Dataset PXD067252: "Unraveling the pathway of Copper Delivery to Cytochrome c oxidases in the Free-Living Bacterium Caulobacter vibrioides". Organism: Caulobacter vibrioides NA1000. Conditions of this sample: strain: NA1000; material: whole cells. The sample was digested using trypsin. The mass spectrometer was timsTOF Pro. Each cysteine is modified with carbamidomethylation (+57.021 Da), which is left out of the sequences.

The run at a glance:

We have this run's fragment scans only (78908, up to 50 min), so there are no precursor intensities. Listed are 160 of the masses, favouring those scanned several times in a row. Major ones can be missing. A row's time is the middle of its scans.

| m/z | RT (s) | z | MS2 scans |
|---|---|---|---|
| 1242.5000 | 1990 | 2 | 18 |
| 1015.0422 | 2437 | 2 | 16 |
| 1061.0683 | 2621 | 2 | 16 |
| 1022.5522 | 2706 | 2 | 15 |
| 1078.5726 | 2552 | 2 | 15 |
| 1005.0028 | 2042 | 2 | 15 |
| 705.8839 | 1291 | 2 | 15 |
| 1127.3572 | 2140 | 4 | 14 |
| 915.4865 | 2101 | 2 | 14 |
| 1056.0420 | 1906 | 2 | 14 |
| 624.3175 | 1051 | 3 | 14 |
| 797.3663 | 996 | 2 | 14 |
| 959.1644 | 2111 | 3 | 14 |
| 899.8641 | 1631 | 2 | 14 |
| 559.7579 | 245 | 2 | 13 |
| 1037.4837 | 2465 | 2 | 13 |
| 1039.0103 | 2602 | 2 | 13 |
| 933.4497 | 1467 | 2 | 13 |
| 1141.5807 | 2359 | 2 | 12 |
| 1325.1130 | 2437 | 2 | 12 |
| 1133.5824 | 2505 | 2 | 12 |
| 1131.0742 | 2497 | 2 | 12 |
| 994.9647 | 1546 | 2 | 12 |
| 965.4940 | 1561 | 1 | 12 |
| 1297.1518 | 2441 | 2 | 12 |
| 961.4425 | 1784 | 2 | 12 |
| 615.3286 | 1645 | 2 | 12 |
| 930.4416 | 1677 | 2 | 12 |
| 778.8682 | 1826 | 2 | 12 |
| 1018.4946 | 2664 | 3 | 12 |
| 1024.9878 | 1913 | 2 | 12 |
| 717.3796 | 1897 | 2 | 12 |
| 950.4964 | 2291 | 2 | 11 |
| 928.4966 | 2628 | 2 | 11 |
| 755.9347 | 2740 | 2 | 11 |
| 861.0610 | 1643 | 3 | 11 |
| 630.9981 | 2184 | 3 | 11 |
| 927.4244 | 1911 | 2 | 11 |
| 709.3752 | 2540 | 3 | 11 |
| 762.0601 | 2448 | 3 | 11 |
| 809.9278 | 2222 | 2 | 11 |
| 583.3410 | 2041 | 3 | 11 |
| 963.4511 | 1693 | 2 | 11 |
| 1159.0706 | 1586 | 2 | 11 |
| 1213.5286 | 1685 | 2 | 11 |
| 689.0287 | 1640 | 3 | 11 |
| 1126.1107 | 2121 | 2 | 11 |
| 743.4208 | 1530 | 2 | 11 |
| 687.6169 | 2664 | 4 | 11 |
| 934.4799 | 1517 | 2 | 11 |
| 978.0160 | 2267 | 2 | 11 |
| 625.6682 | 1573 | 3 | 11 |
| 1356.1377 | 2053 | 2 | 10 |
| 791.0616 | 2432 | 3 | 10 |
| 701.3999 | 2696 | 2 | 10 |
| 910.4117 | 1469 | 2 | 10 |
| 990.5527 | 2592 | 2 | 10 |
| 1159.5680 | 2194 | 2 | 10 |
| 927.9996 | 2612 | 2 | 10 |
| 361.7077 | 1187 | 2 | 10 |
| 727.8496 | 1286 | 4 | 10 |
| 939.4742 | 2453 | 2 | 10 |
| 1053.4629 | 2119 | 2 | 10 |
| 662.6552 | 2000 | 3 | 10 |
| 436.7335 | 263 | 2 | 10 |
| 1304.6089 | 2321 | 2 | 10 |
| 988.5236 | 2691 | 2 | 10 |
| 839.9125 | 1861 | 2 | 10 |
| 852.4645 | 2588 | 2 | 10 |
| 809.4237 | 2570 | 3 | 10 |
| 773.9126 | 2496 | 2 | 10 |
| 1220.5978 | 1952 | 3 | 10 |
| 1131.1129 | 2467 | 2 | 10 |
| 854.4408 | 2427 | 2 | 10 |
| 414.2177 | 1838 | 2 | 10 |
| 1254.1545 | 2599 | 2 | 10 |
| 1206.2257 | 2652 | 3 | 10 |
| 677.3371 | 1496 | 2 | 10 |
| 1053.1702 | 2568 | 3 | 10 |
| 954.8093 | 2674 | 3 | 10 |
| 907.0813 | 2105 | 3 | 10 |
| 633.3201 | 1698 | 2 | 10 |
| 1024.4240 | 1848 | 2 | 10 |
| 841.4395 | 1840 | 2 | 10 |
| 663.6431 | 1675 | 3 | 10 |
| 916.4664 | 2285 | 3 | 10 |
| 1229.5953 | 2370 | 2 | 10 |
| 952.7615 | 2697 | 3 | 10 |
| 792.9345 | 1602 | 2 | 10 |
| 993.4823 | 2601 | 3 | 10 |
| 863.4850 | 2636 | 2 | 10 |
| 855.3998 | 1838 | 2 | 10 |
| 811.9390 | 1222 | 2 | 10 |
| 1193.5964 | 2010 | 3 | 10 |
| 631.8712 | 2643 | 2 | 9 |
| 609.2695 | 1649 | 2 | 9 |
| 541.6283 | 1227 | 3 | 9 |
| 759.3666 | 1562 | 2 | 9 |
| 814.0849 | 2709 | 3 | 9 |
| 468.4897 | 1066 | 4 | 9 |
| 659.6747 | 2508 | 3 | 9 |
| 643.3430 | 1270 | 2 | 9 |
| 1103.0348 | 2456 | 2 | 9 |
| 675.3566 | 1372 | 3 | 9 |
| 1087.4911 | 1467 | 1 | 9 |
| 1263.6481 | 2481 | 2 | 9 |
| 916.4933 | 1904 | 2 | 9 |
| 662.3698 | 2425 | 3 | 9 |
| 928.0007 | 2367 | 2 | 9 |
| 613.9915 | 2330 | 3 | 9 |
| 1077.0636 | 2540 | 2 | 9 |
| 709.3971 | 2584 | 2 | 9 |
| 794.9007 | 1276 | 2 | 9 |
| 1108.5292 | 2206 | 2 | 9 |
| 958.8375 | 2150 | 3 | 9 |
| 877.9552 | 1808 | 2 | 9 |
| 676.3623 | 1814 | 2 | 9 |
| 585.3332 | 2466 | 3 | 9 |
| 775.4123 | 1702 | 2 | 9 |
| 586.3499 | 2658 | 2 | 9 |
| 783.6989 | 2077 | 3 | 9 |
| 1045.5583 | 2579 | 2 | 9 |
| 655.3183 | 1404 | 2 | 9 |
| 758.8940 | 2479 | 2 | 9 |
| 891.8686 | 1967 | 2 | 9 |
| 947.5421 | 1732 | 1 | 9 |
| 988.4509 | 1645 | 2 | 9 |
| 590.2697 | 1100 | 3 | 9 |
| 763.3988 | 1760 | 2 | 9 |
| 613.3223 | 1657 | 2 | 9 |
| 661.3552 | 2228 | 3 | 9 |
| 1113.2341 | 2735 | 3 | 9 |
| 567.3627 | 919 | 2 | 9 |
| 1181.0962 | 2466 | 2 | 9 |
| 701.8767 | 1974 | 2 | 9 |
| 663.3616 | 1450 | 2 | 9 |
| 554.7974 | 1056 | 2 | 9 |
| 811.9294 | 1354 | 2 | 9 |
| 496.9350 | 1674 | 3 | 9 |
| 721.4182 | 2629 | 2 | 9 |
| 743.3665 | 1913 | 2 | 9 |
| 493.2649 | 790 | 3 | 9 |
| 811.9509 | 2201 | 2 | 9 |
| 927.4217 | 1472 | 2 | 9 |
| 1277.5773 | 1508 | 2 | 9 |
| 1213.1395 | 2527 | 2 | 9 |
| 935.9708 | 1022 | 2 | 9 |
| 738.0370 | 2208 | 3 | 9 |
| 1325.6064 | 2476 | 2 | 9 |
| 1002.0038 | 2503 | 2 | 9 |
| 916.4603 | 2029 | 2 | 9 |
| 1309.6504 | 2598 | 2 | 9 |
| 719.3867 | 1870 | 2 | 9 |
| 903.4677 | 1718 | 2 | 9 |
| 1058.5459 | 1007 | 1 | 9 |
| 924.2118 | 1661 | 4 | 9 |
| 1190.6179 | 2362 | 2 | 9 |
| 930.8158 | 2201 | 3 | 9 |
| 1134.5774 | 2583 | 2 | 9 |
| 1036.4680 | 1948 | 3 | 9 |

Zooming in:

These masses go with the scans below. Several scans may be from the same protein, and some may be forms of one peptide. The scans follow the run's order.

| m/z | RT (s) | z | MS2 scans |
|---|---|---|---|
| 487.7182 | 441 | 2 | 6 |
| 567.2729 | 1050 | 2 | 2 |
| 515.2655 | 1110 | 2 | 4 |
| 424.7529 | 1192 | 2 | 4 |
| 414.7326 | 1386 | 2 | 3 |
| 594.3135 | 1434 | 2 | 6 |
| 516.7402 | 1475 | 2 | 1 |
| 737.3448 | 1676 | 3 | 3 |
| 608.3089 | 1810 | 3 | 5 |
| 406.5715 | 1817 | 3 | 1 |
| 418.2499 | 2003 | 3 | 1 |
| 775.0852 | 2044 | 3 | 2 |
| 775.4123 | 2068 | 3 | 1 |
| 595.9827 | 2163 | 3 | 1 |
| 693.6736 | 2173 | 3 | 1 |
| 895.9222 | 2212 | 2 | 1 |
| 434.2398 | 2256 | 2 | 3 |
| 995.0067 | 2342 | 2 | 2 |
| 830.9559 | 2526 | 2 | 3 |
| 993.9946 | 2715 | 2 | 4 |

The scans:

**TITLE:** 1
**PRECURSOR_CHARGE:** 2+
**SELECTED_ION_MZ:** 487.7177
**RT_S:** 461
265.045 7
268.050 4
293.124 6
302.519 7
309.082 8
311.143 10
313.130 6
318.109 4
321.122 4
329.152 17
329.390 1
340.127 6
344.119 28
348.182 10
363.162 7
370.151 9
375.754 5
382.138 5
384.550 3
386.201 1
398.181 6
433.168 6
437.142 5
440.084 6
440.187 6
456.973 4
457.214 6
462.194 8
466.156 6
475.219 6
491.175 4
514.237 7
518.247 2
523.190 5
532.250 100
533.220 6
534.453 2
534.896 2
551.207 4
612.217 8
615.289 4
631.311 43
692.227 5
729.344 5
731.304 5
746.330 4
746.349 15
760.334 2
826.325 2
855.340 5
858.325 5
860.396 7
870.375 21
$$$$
Peaks accounted for: 475.22 (y4), 532.25 (y5), 631.31 (y6), 746.35 (y7), 860.40 (y8), 344.12 (b3), 329.15 (y3-NH3), 457.21 (y4-H2O), 514.24 (y5-H2O), 612.22 (b6-NH3)
Proposed peptides:
* NNDVGENGR - secure, 99%
From: Glucose-6-phosphate 1-dehydrogenase (zwf, A0A0H3C940)

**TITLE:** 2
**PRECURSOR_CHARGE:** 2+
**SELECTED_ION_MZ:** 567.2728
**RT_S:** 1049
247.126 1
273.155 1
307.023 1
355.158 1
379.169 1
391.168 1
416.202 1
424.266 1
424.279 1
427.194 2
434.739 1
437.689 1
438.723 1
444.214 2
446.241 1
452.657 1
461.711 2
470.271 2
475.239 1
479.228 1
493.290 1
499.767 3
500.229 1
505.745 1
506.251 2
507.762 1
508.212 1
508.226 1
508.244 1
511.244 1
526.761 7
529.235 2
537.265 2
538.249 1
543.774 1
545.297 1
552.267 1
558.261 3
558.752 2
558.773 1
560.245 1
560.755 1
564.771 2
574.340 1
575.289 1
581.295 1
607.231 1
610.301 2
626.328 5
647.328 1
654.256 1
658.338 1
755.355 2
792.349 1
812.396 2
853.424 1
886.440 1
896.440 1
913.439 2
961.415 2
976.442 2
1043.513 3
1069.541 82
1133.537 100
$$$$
Peaks accounted for: 379.17 (y3), 508.21 (y4), 424.27 (b4), 626.33 (b6), 755.36 (b7), 812.40 (b8), 444.21 (y4-CH4SO), 493.29 (b5-H2O), 558.26 (p-H2O 2+), 558.75 (p-NH3 2+), 1133.54 (p)
Proposed peptides:
* RPGLSDEGM(ox)R - probable, 90%
From: Glucose-6-phosphate 1-dehydrogenase (zwf, A0A0H3C940)

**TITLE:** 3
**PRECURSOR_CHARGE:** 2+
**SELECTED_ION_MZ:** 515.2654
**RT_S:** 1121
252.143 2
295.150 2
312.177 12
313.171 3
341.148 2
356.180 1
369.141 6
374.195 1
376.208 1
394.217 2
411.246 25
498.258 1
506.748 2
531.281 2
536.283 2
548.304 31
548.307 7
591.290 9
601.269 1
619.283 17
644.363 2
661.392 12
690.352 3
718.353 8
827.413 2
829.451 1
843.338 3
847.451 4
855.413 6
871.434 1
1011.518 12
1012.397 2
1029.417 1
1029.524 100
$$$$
Peaks accounted for: 312.18 (y2), 411.25 (y3), 548.30 (y4), 661.39 (y5), 847.45 (y7), 369.14 (b4), 619.28 (b6), 718.35 (b7), 855.41 (b8), 295.15 (y2-NH3), 394.22 (y3-NH3), 531.28 (y4-NH3), 644.36 (y5-NH3), 829.45 (y7-H2O), 601.27 (b6-H2O), 341.15 (a4), 591.29 (a6), 690.35 (a7), 827.41 (a8), 506.75 (p-NH3 2+), 1029.52 (p), 374.20 (HVH internal)
Proposed peptides:
* (pyro)-QAGELHVHR - secure, 99%
From: Alanine--tRNA ligase (alaS, Q9A5C1)

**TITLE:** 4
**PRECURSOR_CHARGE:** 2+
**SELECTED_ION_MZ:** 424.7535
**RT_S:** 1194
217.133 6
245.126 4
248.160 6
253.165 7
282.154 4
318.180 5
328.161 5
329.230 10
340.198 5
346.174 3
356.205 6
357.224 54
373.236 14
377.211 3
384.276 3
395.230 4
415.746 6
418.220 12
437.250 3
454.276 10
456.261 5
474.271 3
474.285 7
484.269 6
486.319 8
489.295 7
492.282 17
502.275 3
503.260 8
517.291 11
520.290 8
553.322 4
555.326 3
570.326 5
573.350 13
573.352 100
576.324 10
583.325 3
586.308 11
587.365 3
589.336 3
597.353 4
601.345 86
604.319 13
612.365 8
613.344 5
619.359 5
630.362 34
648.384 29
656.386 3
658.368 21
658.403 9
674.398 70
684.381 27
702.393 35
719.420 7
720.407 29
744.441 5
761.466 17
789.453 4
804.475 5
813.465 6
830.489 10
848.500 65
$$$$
Peaks accounted for: 248.16 (y2), 395.23 (y3), 492.28 (y4), 648.38 (y5), 761.47 (y6), 357.22 (b3), 454.28 (b4), 601.35 (b5), 702.39 (b6), 474.27 (y4-H2O), 744.44 (y6-NH3), 340.20 (b3-NH3), 437.25 (b4-NH3), 684.38 (b6-H2O), 329.23 (a3), 573.35 (a5), 674.40 (a6), 415.75 (p-H2O 2+), 848.50 (p), 346.17 (PFT internal), 502.28 (RPFT internal)
Proposed peptides:
* SLRPFTK - secure, 99%
From: Glucose-6-phosphate 1-dehydrogenase (zwf, A0A0H3C940)

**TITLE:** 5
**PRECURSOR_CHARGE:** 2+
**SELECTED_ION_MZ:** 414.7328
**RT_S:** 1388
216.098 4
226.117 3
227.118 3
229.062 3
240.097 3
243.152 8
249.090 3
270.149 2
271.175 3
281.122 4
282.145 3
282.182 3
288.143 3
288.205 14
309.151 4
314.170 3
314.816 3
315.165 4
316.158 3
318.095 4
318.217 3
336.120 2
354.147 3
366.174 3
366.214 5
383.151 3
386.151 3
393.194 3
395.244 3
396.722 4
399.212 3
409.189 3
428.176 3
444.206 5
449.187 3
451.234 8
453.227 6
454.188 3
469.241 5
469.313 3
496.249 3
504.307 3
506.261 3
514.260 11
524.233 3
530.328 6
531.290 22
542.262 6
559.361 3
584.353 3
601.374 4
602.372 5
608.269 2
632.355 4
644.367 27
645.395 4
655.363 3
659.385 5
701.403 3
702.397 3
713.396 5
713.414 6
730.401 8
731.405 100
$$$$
Peaks accounted for: 288.21 (y2), 531.29 (y4), 644.37 (y5), 731.41 (y6), 271.18 (y2-NH3), 514.26 (y4-NH3), 713.40 (y6-H2O), 524.23 (b5-NH3), 315.17 (SLN internal), 444.21 (SLNE internal)
Proposed peptides:
* PSLNEIR - secure, 98%
From: Alanine--tRNA ligase (alaS, Q9A5C1)

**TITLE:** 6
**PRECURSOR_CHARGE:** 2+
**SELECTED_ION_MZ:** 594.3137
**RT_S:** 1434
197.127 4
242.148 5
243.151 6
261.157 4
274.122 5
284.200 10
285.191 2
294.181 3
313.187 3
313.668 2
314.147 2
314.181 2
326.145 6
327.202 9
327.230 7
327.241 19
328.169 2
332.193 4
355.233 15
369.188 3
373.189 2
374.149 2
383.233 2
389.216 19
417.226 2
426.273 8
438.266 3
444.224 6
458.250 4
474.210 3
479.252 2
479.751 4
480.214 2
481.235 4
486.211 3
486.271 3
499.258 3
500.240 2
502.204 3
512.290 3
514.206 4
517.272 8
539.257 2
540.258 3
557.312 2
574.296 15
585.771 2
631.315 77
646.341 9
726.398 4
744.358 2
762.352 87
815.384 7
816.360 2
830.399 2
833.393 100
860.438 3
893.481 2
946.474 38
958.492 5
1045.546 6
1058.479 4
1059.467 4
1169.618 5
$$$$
Peaks accounted for: 261.16 (y3), 332.19 (y4), 389.22 (y5), 517.27 (y6), 574.30 (y7), 631.32 (y8), 762.35 (y9), 833.39 (y10), 946.47 (y11), 1045.55 (y12), 242.15 (b3), 355.23 (b4), 426.27 (b5), 557.31 (b6), 314.18 (y4-H2O), 500.24 (y6-NH3), 816.36 (y10-NH3), 327.24 (a4), 314.15 (GQGA internal), 373.19 (IAMG internal), 374.15 (MGGQ internal)
Proposed peptides:
* AAVIAMGGQGAGGK - secure, 99%
From: Alanine--tRNA ligase (alaS, Q9A5C1)

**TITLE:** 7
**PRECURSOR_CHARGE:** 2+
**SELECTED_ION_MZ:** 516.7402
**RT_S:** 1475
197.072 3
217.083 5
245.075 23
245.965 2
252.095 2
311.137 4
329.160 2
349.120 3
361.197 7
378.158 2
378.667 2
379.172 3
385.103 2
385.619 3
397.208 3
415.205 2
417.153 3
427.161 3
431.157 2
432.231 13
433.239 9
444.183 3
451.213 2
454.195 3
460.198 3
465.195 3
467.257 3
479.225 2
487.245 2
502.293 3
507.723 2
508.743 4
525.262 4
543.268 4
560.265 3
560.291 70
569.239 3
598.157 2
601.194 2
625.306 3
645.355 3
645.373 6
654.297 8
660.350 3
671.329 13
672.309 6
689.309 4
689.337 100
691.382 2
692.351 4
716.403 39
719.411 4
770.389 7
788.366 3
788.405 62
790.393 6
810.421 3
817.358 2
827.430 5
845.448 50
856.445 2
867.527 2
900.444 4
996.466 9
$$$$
Peaks accounted for: 361.20 (y2), 432.23 (y3), 560.29 (y4), 689.34 (y5), 788.41 (y6), 245.08 (b2), 415.21 (y3-NH3), 543.27 (y4-NH3), 671.33 (y5-H2O), 672.31 (y5-NH3), 770.39 (y6-H2O), 217.08 (a2)
Proposed peptides:
* DEVEQAWR - secure, 99%
From: Glucose-6-phosphate 1-dehydrogenase (zwf, A0A0H3C940)

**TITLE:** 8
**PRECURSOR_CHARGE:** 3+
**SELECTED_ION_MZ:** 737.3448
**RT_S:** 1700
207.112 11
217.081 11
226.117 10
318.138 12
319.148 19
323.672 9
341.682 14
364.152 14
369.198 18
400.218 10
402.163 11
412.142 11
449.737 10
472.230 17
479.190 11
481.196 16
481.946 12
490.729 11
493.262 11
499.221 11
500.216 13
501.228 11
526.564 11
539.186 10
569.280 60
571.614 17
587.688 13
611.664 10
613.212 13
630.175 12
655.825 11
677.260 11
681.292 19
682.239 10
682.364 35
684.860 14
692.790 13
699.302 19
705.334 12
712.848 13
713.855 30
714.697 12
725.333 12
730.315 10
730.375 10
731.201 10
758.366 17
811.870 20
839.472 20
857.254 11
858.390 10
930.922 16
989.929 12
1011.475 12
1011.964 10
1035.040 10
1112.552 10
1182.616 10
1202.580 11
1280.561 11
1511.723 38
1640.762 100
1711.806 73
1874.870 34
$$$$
Peaks accounted for: 369.20 (y3), 569.28 (y5), 682.36 (y6), 341.68 (y6 2+), 655.83 (y13 2+), 712.85 (y15 2+), 1511.72 (y16), 1640.76 (y17), 1711.81 (y18), 1874.87 (y19), 1011.48 (y20 2+), 499.22 (b4), 699.30 (b6), 989.93 (b20 2+), 811.87 (y17-H2O 2+), 681.29 (b6-H2O), 217.08 (ES internal), 364.15 (YAE internal)
Proposed peptides:
* TSFYAESGGQAGDTGVIEAHGR - secure, 99%
From: Alanine--tRNA ligase (alaS, Q9A5C1)

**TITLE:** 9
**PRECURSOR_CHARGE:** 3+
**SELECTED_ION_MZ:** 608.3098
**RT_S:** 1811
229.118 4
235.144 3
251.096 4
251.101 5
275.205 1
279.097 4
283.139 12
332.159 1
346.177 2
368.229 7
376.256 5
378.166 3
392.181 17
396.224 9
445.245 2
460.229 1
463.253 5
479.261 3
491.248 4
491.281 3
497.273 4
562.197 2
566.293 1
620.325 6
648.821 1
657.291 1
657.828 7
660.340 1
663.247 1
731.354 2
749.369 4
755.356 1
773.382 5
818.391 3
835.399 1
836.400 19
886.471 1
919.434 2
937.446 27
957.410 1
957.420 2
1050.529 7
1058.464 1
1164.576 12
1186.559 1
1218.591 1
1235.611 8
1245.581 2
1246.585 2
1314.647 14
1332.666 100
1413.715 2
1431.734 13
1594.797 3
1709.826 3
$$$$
Peaks accounted for: 275.21 (y2), 376.26 (y3), 491.28 (y4), 620.33 (y5), 749.37 (y6), 836.40 (y7), 937.45 (y8), 1050.53 (y9), 1164.58 (y10), 1235.61 (y11), 1332.67 (y12), 1431.73 (y13), 1594.80 (y14), 1709.83 (y15), 229.12 (b2), 392.18 (b3), 491.25 (b4), 773.38 (b7), 886.47 (b8), 731.35 (y6-H2O), 818.39 (y7-H2O), 919.43 (y8-H2O), 1218.59 (y11-NH3), 657.83 (y12-H2O 2+), 1413.72 (y13-H2O), 1186.56 (b11-NH3), 463.25 (a4), 251.10 (DY-CO internal), 279.10 (DY internal), 283.14 (PAN internal), 378.17 (DYV internal), 396.22 (PANI internal), 497.27 (PANIT internal)
Proposed peptides:
* LDYVPANITSEEDTKK - secure, 99%
From: Glucose-6-phosphate 1-dehydrogenase (zwf, A0A0H3C940)

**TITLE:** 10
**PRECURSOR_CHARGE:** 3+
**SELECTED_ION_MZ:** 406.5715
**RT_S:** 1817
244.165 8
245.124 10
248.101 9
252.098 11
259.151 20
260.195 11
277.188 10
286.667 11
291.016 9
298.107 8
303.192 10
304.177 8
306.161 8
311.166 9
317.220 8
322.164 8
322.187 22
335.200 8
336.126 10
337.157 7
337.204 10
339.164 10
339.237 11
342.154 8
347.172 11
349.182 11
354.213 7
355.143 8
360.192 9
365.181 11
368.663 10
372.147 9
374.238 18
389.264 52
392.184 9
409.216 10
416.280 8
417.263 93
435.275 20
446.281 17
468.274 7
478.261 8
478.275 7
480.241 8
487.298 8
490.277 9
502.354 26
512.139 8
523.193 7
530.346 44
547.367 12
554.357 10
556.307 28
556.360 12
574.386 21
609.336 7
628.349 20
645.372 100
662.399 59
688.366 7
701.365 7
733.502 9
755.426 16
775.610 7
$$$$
Peaks accounted for: 317.22 (y3), 374.24 (y4), 688.37 (y7), 304.18 (b2), 417.26 (b3), 530.35 (b4), 645.37 (b5), 556.31 (y6-NH3), 628.35 (b5-NH3), 755.43 (b6-H2O), 389.26 (a3), 502.35 (a4)
Proposed peptides:
* RFLLDQAGVAK - secure, 99%
From: Alanine--tRNA ligase (alaS, Q9A5C1)

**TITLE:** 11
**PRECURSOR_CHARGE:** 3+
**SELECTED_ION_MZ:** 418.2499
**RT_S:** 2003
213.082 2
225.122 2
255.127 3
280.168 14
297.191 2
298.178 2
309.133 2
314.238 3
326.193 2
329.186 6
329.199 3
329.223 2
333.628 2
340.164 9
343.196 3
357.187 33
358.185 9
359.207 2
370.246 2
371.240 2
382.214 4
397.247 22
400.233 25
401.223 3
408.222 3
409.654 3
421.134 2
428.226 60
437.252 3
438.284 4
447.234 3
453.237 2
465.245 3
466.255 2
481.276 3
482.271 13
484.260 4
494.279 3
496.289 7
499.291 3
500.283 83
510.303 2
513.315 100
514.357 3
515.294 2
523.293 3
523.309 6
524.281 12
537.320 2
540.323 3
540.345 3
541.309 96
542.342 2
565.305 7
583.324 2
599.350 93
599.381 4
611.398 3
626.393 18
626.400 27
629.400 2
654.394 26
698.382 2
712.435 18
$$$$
Peaks accounted for: 371.24 (y3), 500.28 (y4), 599.35 (y5), 712.44 (y6), 357.19 (b3), 428.23 (b4), 541.31 (b5), 654.39 (b6), 482.27 (y4-H2O), 340.16 (b3-NH3), 524.28 (b5-NH3), 400.23 (a4), 513.32 (a5), 626.40 (a6)
Proposed peptides:
* RAEALIVET(-h2o)LR - favoured, 70%
* RAEALIVE(-h2o)TLR - outside chance, 15%
From: Alanine--tRNA ligase (alaS, Q9A5C1)

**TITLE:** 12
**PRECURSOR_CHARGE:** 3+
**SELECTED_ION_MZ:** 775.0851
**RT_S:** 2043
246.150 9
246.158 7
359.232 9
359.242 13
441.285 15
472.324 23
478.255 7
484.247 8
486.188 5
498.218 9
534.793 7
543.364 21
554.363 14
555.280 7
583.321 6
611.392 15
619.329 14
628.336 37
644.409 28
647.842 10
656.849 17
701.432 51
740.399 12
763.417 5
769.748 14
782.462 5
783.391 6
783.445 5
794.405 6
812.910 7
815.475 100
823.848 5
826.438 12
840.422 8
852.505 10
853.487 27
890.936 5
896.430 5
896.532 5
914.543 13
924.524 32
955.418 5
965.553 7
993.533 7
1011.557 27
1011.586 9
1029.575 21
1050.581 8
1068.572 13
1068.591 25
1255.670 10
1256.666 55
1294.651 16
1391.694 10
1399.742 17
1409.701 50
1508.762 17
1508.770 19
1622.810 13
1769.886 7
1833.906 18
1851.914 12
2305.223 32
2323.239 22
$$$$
Peaks accounted for: 246.16 (y2), 359.24 (y3), 472.32 (y4), 543.36 (y5), 644.41 (y6), 701.43 (y7), 815.48 (y8), 914.54 (y9), 1029.58 (y10), 1255.67 (y12), 628.34 (y12 2+), 656.85 (y13 2+), 1399.74 (y14), 1769.89 (y20), 441.29 (b4), 554.36 (b5), 611.39 (b6), 782.46 (b9), 853.49 (b10), 924.52 (b11), 1011.56 (b12), 1068.57 (b13), 534.79 (b13 2+), 583.32 (b14 2+), 1294.65 (b15), 647.84 (b15 2+), 1409.70 (b16), 1508.77 (b17), 1622.81 (b18), 840.42 (b19 2+), 890.94 (b20 2+), 1851.91 (b21), 896.53 (y9-H2O), 619.33 (y12-H2O 2+), 993.53 (b12-H2O), 1050.58 (b13-H2O), 1391.69 (b16-H2O), 1833.91 (b21-H2O), 2323.24 (p)
Proposed peptides:
* KQLALGGGGAASGPEDVNGTALIAR - secure, 99%
From: Alanine--tRNA ligase (alaS, Q9A5C1)

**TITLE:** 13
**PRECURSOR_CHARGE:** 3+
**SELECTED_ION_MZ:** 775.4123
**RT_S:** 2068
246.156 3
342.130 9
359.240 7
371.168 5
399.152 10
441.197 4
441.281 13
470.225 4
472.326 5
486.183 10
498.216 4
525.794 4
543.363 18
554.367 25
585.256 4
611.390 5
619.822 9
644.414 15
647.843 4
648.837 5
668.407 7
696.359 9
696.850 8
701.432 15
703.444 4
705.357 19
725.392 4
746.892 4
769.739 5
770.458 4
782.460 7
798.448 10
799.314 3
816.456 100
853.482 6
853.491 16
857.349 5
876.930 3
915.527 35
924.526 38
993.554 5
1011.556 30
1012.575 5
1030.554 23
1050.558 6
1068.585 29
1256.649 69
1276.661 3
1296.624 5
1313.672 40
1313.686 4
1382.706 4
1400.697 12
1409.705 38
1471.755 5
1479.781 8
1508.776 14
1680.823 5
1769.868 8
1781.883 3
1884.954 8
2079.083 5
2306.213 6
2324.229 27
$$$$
Relative to scan 12, the neutral mass is about 0.98 Da heavier. Shared peaks include scan 12's b16, b17, y2, y3, y4, y5, y6 and y7. Shifted by that mass: scan 12's y8 to 816.46, y9 to 915.53, y10 to 1030.55, y12 to 1256.65, y14 to 1400.70.
Peaks accounted for: 246.16 (y2), 359.24 (y3), 472.33 (y4), 543.36 (y5), 644.41 (y6), 701.43 (y7), 816.46 (y8), 915.53 (y9), 1030.55 (y10), 1256.65 (y12), 1313.67 (y13), 1400.70 (y14), 1471.76 (y15), 441.28 (b4), 554.37 (b5), 611.39 (b6), 668.41 (b7), 782.46 (b9), 853.49 (b10), 924.53 (b11), 1011.56 (b12), 1068.59 (b13), 647.84 (b15 2+), 1409.71 (b16), 705.36 (b16 2+), 1508.78 (b17), 1680.82 (b19), 1781.88 (b20), 2079.08 (b23), 798.45 (y8-H2O), 619.82 (y12-H2O 2+), 1382.71 (y14-H2O), 876.93 (y20-H2O 2+), 993.55 (b12-H2O), 525.79 (b13-H2O 2+), 1276.66 (b15-H2O), 696.36 (b16-H2O 2+), 696.85 (b16-NH3 2+), 769.74 (p-NH3 3+), 2324.23 (p), 342.13 (PED internal), 399.15 (GPED internal), 441.20 (PEDV internal)
Proposed peptides:
* KQLALGGGGAASGPEDVN(deam)GTALIAR - secure, 99%
From: Alanine--tRNA ligase (alaS, Q9A5C1)

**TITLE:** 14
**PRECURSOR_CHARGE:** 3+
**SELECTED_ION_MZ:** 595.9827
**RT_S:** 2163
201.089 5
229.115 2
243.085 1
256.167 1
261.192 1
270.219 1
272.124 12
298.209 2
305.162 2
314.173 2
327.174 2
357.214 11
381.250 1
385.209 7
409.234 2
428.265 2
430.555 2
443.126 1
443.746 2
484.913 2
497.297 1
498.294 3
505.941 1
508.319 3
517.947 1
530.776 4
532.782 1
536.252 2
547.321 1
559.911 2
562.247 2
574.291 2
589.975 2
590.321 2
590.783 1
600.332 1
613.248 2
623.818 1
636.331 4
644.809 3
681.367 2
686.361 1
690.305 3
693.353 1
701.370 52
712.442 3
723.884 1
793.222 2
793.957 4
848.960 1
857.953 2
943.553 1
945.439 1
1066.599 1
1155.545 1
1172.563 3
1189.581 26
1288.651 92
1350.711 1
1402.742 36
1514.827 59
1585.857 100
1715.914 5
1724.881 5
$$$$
Peaks accounted for: 562.25 (y4), 690.31 (y5), 530.78 (y8 2+), 1189.58 (y9), 1288.65 (y10), 701.37 (y11 2+), 1514.83 (y12), 1585.86 (y13), 857.95 (y14 2+), 201.09 (b2), 272.12 (b3), 385.21 (b4), 498.29 (b5), 1172.56 (y9-NH3), 357.21 (a4), 589.98 (p-H2O 3+), 314.17 (EAL internal)
Proposed peptides:
* AEALIVETLRQEEER - secure, 99%
From: Alanine--tRNA ligase (alaS, Q9A5C1)

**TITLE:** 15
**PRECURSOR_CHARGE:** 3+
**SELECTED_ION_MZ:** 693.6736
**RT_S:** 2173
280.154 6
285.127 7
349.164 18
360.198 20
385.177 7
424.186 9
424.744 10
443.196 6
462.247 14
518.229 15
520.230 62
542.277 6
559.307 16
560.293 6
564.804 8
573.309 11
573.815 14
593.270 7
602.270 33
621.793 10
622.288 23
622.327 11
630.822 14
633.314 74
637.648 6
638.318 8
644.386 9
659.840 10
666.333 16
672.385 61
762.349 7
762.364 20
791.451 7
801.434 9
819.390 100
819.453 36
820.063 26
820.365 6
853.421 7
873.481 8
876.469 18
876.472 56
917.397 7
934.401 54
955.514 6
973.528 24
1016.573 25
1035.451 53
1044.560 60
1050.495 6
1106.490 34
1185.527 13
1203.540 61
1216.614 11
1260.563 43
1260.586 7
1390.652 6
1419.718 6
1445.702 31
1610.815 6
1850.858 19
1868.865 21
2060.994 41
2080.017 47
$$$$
Peaks accounted for: 360.20 (y3), 520.23 (y4), 633.31 (y5), 762.35 (y6), 934.40 (y8), 1035.45 (y9), 518.23 (y9 2+), 1106.49 (y10), 1203.54 (y11), 602.27 (y11 2+), 1260.56 (y12), 1868.87 (y17), 280.15 (b5 2+), 672.39 (b6), 819.45 (b7), 876.47 (b8), 973.53 (b9), 1044.56 (b10), 573.31 (b11 2+), 630.82 (b12 2+), 1185.53 (y11-H2O), 593.27 (y11-H2O 2+), 1850.86 (y17-H2O), 542.28 (b5-NH3), 801.43 (b7-H2O), 955.51 (b9-H2O), 644.39 (a6), 791.45 (a7), 1016.57 (a10), 349.16 (PHN internal), 462.25 (LPHN internal), 666.33 (PHNIFG internal), 573.82 (b11 2+ isotope)
Proposed peptides:
* PLPHNIFGPATDGELCANR - secure, 99%
From: Glucose-6-phosphate 1-dehydrogenase (zwf, A0A0H3C940)

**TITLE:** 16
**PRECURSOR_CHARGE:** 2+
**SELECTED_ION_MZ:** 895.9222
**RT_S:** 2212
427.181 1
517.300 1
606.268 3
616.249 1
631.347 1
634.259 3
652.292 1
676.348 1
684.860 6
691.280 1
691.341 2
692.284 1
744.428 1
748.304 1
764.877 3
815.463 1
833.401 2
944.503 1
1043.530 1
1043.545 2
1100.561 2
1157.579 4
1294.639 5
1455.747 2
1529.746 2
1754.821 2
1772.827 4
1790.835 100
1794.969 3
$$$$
Peaks accounted for: 833.40 (y7), 1043.53 (y9), 1100.56 (y10), 1157.58 (y11), 1294.64 (y12), 691.34 (y13 2+), 764.88 (y14 2+), 634.26 (b5), 691.28 (b6), 748.30 (b7), 616.25 (b5-H2O), 606.27 (a5), 1790.84 (p)
Proposed peptides:
* FDFSHGGPLTAEELDR - probable, 90%
From: Alanine--tRNA ligase (alaS, Q9A5C1)

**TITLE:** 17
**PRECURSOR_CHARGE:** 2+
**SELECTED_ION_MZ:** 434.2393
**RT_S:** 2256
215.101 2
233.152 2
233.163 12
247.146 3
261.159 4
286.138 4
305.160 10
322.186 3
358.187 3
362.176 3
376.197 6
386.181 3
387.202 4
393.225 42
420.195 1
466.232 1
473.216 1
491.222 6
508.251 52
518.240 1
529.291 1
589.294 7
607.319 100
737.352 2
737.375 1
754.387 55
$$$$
Peaks accounted for: 322.19 (y2), 393.23 (y3), 508.25 (y4), 607.32 (y5), 754.39 (y6), 261.16 (b2), 305.16 (y2-NH3), 376.20 (y3-NH3), 491.22 (y4-NH3), 233.16 (a2), 215.10 (VD internal), 247.15 (FV internal), 286.14 (VDA internal)
Proposed peptides:
* LFVDAFR - secure, 99%
From: Glucose-6-phosphate 1-dehydrogenase (zwf, A0A0H3C940)

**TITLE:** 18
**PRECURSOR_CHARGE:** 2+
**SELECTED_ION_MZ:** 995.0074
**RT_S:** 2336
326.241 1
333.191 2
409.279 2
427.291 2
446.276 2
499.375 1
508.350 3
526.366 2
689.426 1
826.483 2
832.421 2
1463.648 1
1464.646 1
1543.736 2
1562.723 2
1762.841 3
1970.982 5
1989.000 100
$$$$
Peaks accounted for: 333.19 (y2), 446.28 (y3), 832.42 (y7), 1463.65 (y12), 1562.72 (y13), 1762.84 (y15), 326.24 (b3), 427.29 (b4), 526.37 (b5), 689.43 (b6), 826.48 (b7), 1543.74 (b14), 409.28 (b4-H2O), 508.35 (b5-H2O), 1989.00 (p), 1464.65 (y12 isotope)
Proposed peptides:
* LLVTVYHTDDEAADLWK - secure, 99%
From: Alanine--tRNA ligase (alaS, Q9A5C1)

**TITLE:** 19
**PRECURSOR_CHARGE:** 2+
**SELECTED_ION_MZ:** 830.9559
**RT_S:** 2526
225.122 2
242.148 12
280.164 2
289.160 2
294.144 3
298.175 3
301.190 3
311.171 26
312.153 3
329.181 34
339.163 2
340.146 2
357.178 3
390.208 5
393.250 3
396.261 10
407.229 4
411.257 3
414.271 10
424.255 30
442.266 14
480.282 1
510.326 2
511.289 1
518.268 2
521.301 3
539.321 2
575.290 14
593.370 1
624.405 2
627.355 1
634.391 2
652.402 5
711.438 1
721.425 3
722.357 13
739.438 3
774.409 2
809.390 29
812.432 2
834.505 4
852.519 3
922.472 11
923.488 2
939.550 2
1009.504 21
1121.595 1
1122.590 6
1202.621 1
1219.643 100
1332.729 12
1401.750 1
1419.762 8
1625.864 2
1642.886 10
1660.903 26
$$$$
Peaks accounted for: 289.16 (y3), 390.21 (y4), 518.27 (y5), 575.29 (y6), 722.36 (y7), 809.39 (y8), 922.47 (y9), 1009.50 (y10), 1122.59 (y11), 1219.64 (y12), 1332.73 (y13), 1419.76 (y14), 774.41 (y15 2+), 242.15 (b2), 329.18 (b3), 442.27 (b4), 539.32 (b5), 652.40 (b6), 739.44 (b7), 852.52 (b8), 939.55 (b9), 1202.62 (y12-NH3), 1401.75 (y14-H2O), 225.12 (b2-NH3), 311.17 (b3-H2O), 312.15 (b3-NH3), 424.26 (b4-H2O), 634.39 (b6-H2O), 721.43 (b7-H2O), 834.51 (b8-H2O), 301.19 (a3), 414.27 (a4), 624.41 (a6), 711.44 (a7), 1660.90 (p), 280.16 (SLP-H2O internal), 298.18 (SLP internal), 411.26 (SLPL internal)
Proposed peptides:
* LQSLPLSLSFGQTGGR - secure, 99%
From: Glucose-6-phosphate 1-dehydrogenase (zwf, A0A0H3C940)

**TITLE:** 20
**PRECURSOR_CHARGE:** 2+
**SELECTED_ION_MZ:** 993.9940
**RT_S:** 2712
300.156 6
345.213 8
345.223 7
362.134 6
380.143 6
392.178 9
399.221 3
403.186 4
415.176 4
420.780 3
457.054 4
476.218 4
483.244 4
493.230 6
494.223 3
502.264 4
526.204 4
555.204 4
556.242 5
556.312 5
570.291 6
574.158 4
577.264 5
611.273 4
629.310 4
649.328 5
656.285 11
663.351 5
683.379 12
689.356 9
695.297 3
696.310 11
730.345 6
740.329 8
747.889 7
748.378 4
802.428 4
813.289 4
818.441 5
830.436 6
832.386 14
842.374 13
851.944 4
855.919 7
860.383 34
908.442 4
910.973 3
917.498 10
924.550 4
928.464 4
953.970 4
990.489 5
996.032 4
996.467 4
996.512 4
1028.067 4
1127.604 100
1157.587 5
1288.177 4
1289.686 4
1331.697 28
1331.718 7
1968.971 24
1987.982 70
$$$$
Peaks accounted for: 345.22 (y3), 689.36 (y6), 802.43 (y7), 1127.60 (y10), 1331.70 (y12), 747.89 (y13 2+), 855.92 (y15 2+), 392.18 (b3), 493.23 (b4), 656.29 (b5), 860.38 (b7), 570.29 (y5-H2O), 695.30 (b6-H2O), 842.37 (b7-H2O), 832.39 (a7), 362.13 (YDT-H2O internal), 380.14 (YDT internal)
Proposed peptides:
* LYDTYGFPLDLTQDAVR - secure, 99%
From: Alanine--tRNA ligase (alaS, Q9A5C1)

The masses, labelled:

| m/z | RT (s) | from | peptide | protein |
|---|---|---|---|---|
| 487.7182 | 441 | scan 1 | NNDVGENGR | zwf |
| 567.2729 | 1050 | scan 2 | RPGLSDEGM(ox)R | zwf |
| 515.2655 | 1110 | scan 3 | (pyro)-QAGELHVHR | alaS |
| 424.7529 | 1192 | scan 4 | SLRPFTK | zwf |
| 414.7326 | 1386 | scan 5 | PSLNEIR | alaS |
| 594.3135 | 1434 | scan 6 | AAVIAMGGQGAGGK | alaS |
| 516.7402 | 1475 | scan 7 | DEVEQAWR | zwf |
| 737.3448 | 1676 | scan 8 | TSFYAESGGQAGDTGVIEAHGR | alaS |
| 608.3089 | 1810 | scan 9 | LDYVPANITSEEDTKK | zwf |
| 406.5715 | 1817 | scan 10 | RFLLDQAGVAK | alaS |
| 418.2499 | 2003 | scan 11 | RAEALIVET(-h2o)LR (site uncertain) | alaS |
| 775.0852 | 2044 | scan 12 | KQLALGGGGAASGPEDVNGTALIAR | alaS |
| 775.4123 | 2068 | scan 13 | KQLALGGGGAASGPEDVN(deam)GTALIAR | alaS |
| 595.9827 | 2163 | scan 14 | AEALIVETLRQEEER | alaS |
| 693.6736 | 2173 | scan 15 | PLPHNIFGPATDGELCANR | zwf |
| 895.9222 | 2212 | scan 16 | FDFSHGGPLTAEELDR | alaS |
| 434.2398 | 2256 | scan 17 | LFVDAFR | zwf |
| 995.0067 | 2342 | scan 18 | LLVTVYHTDDEAADLWK | alaS |
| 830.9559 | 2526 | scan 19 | LQSLPLSLSFGQTGGR | zwf |
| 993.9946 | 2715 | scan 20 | LYDTYGFPLDLTQDAVR | alaS |

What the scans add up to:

- Scans 1, 2, 4, 7, 9, 15, 17 and 19: 8 peptides of Glucose-6-phosphate 1-dehydrogenase (zwf, A0A0H3C940). These scans cover residues 4-12, 87-102, 270-276, 352-370, 389-414, 422-428 and 438-445 of its 487 residues.
- Scans 3, 5, 6, 8, 10, 11, 12, 13, 14, 16, 18 and 20: 11 peptides of Alanine--tRNA ligase (alaS, Q9A5C1). These scans cover residues 2-8, 125-141, 343-358, 391-407, 495-516, 526-534, 595-610, 712-722, 758-782 and 840-853 of its 880 residues.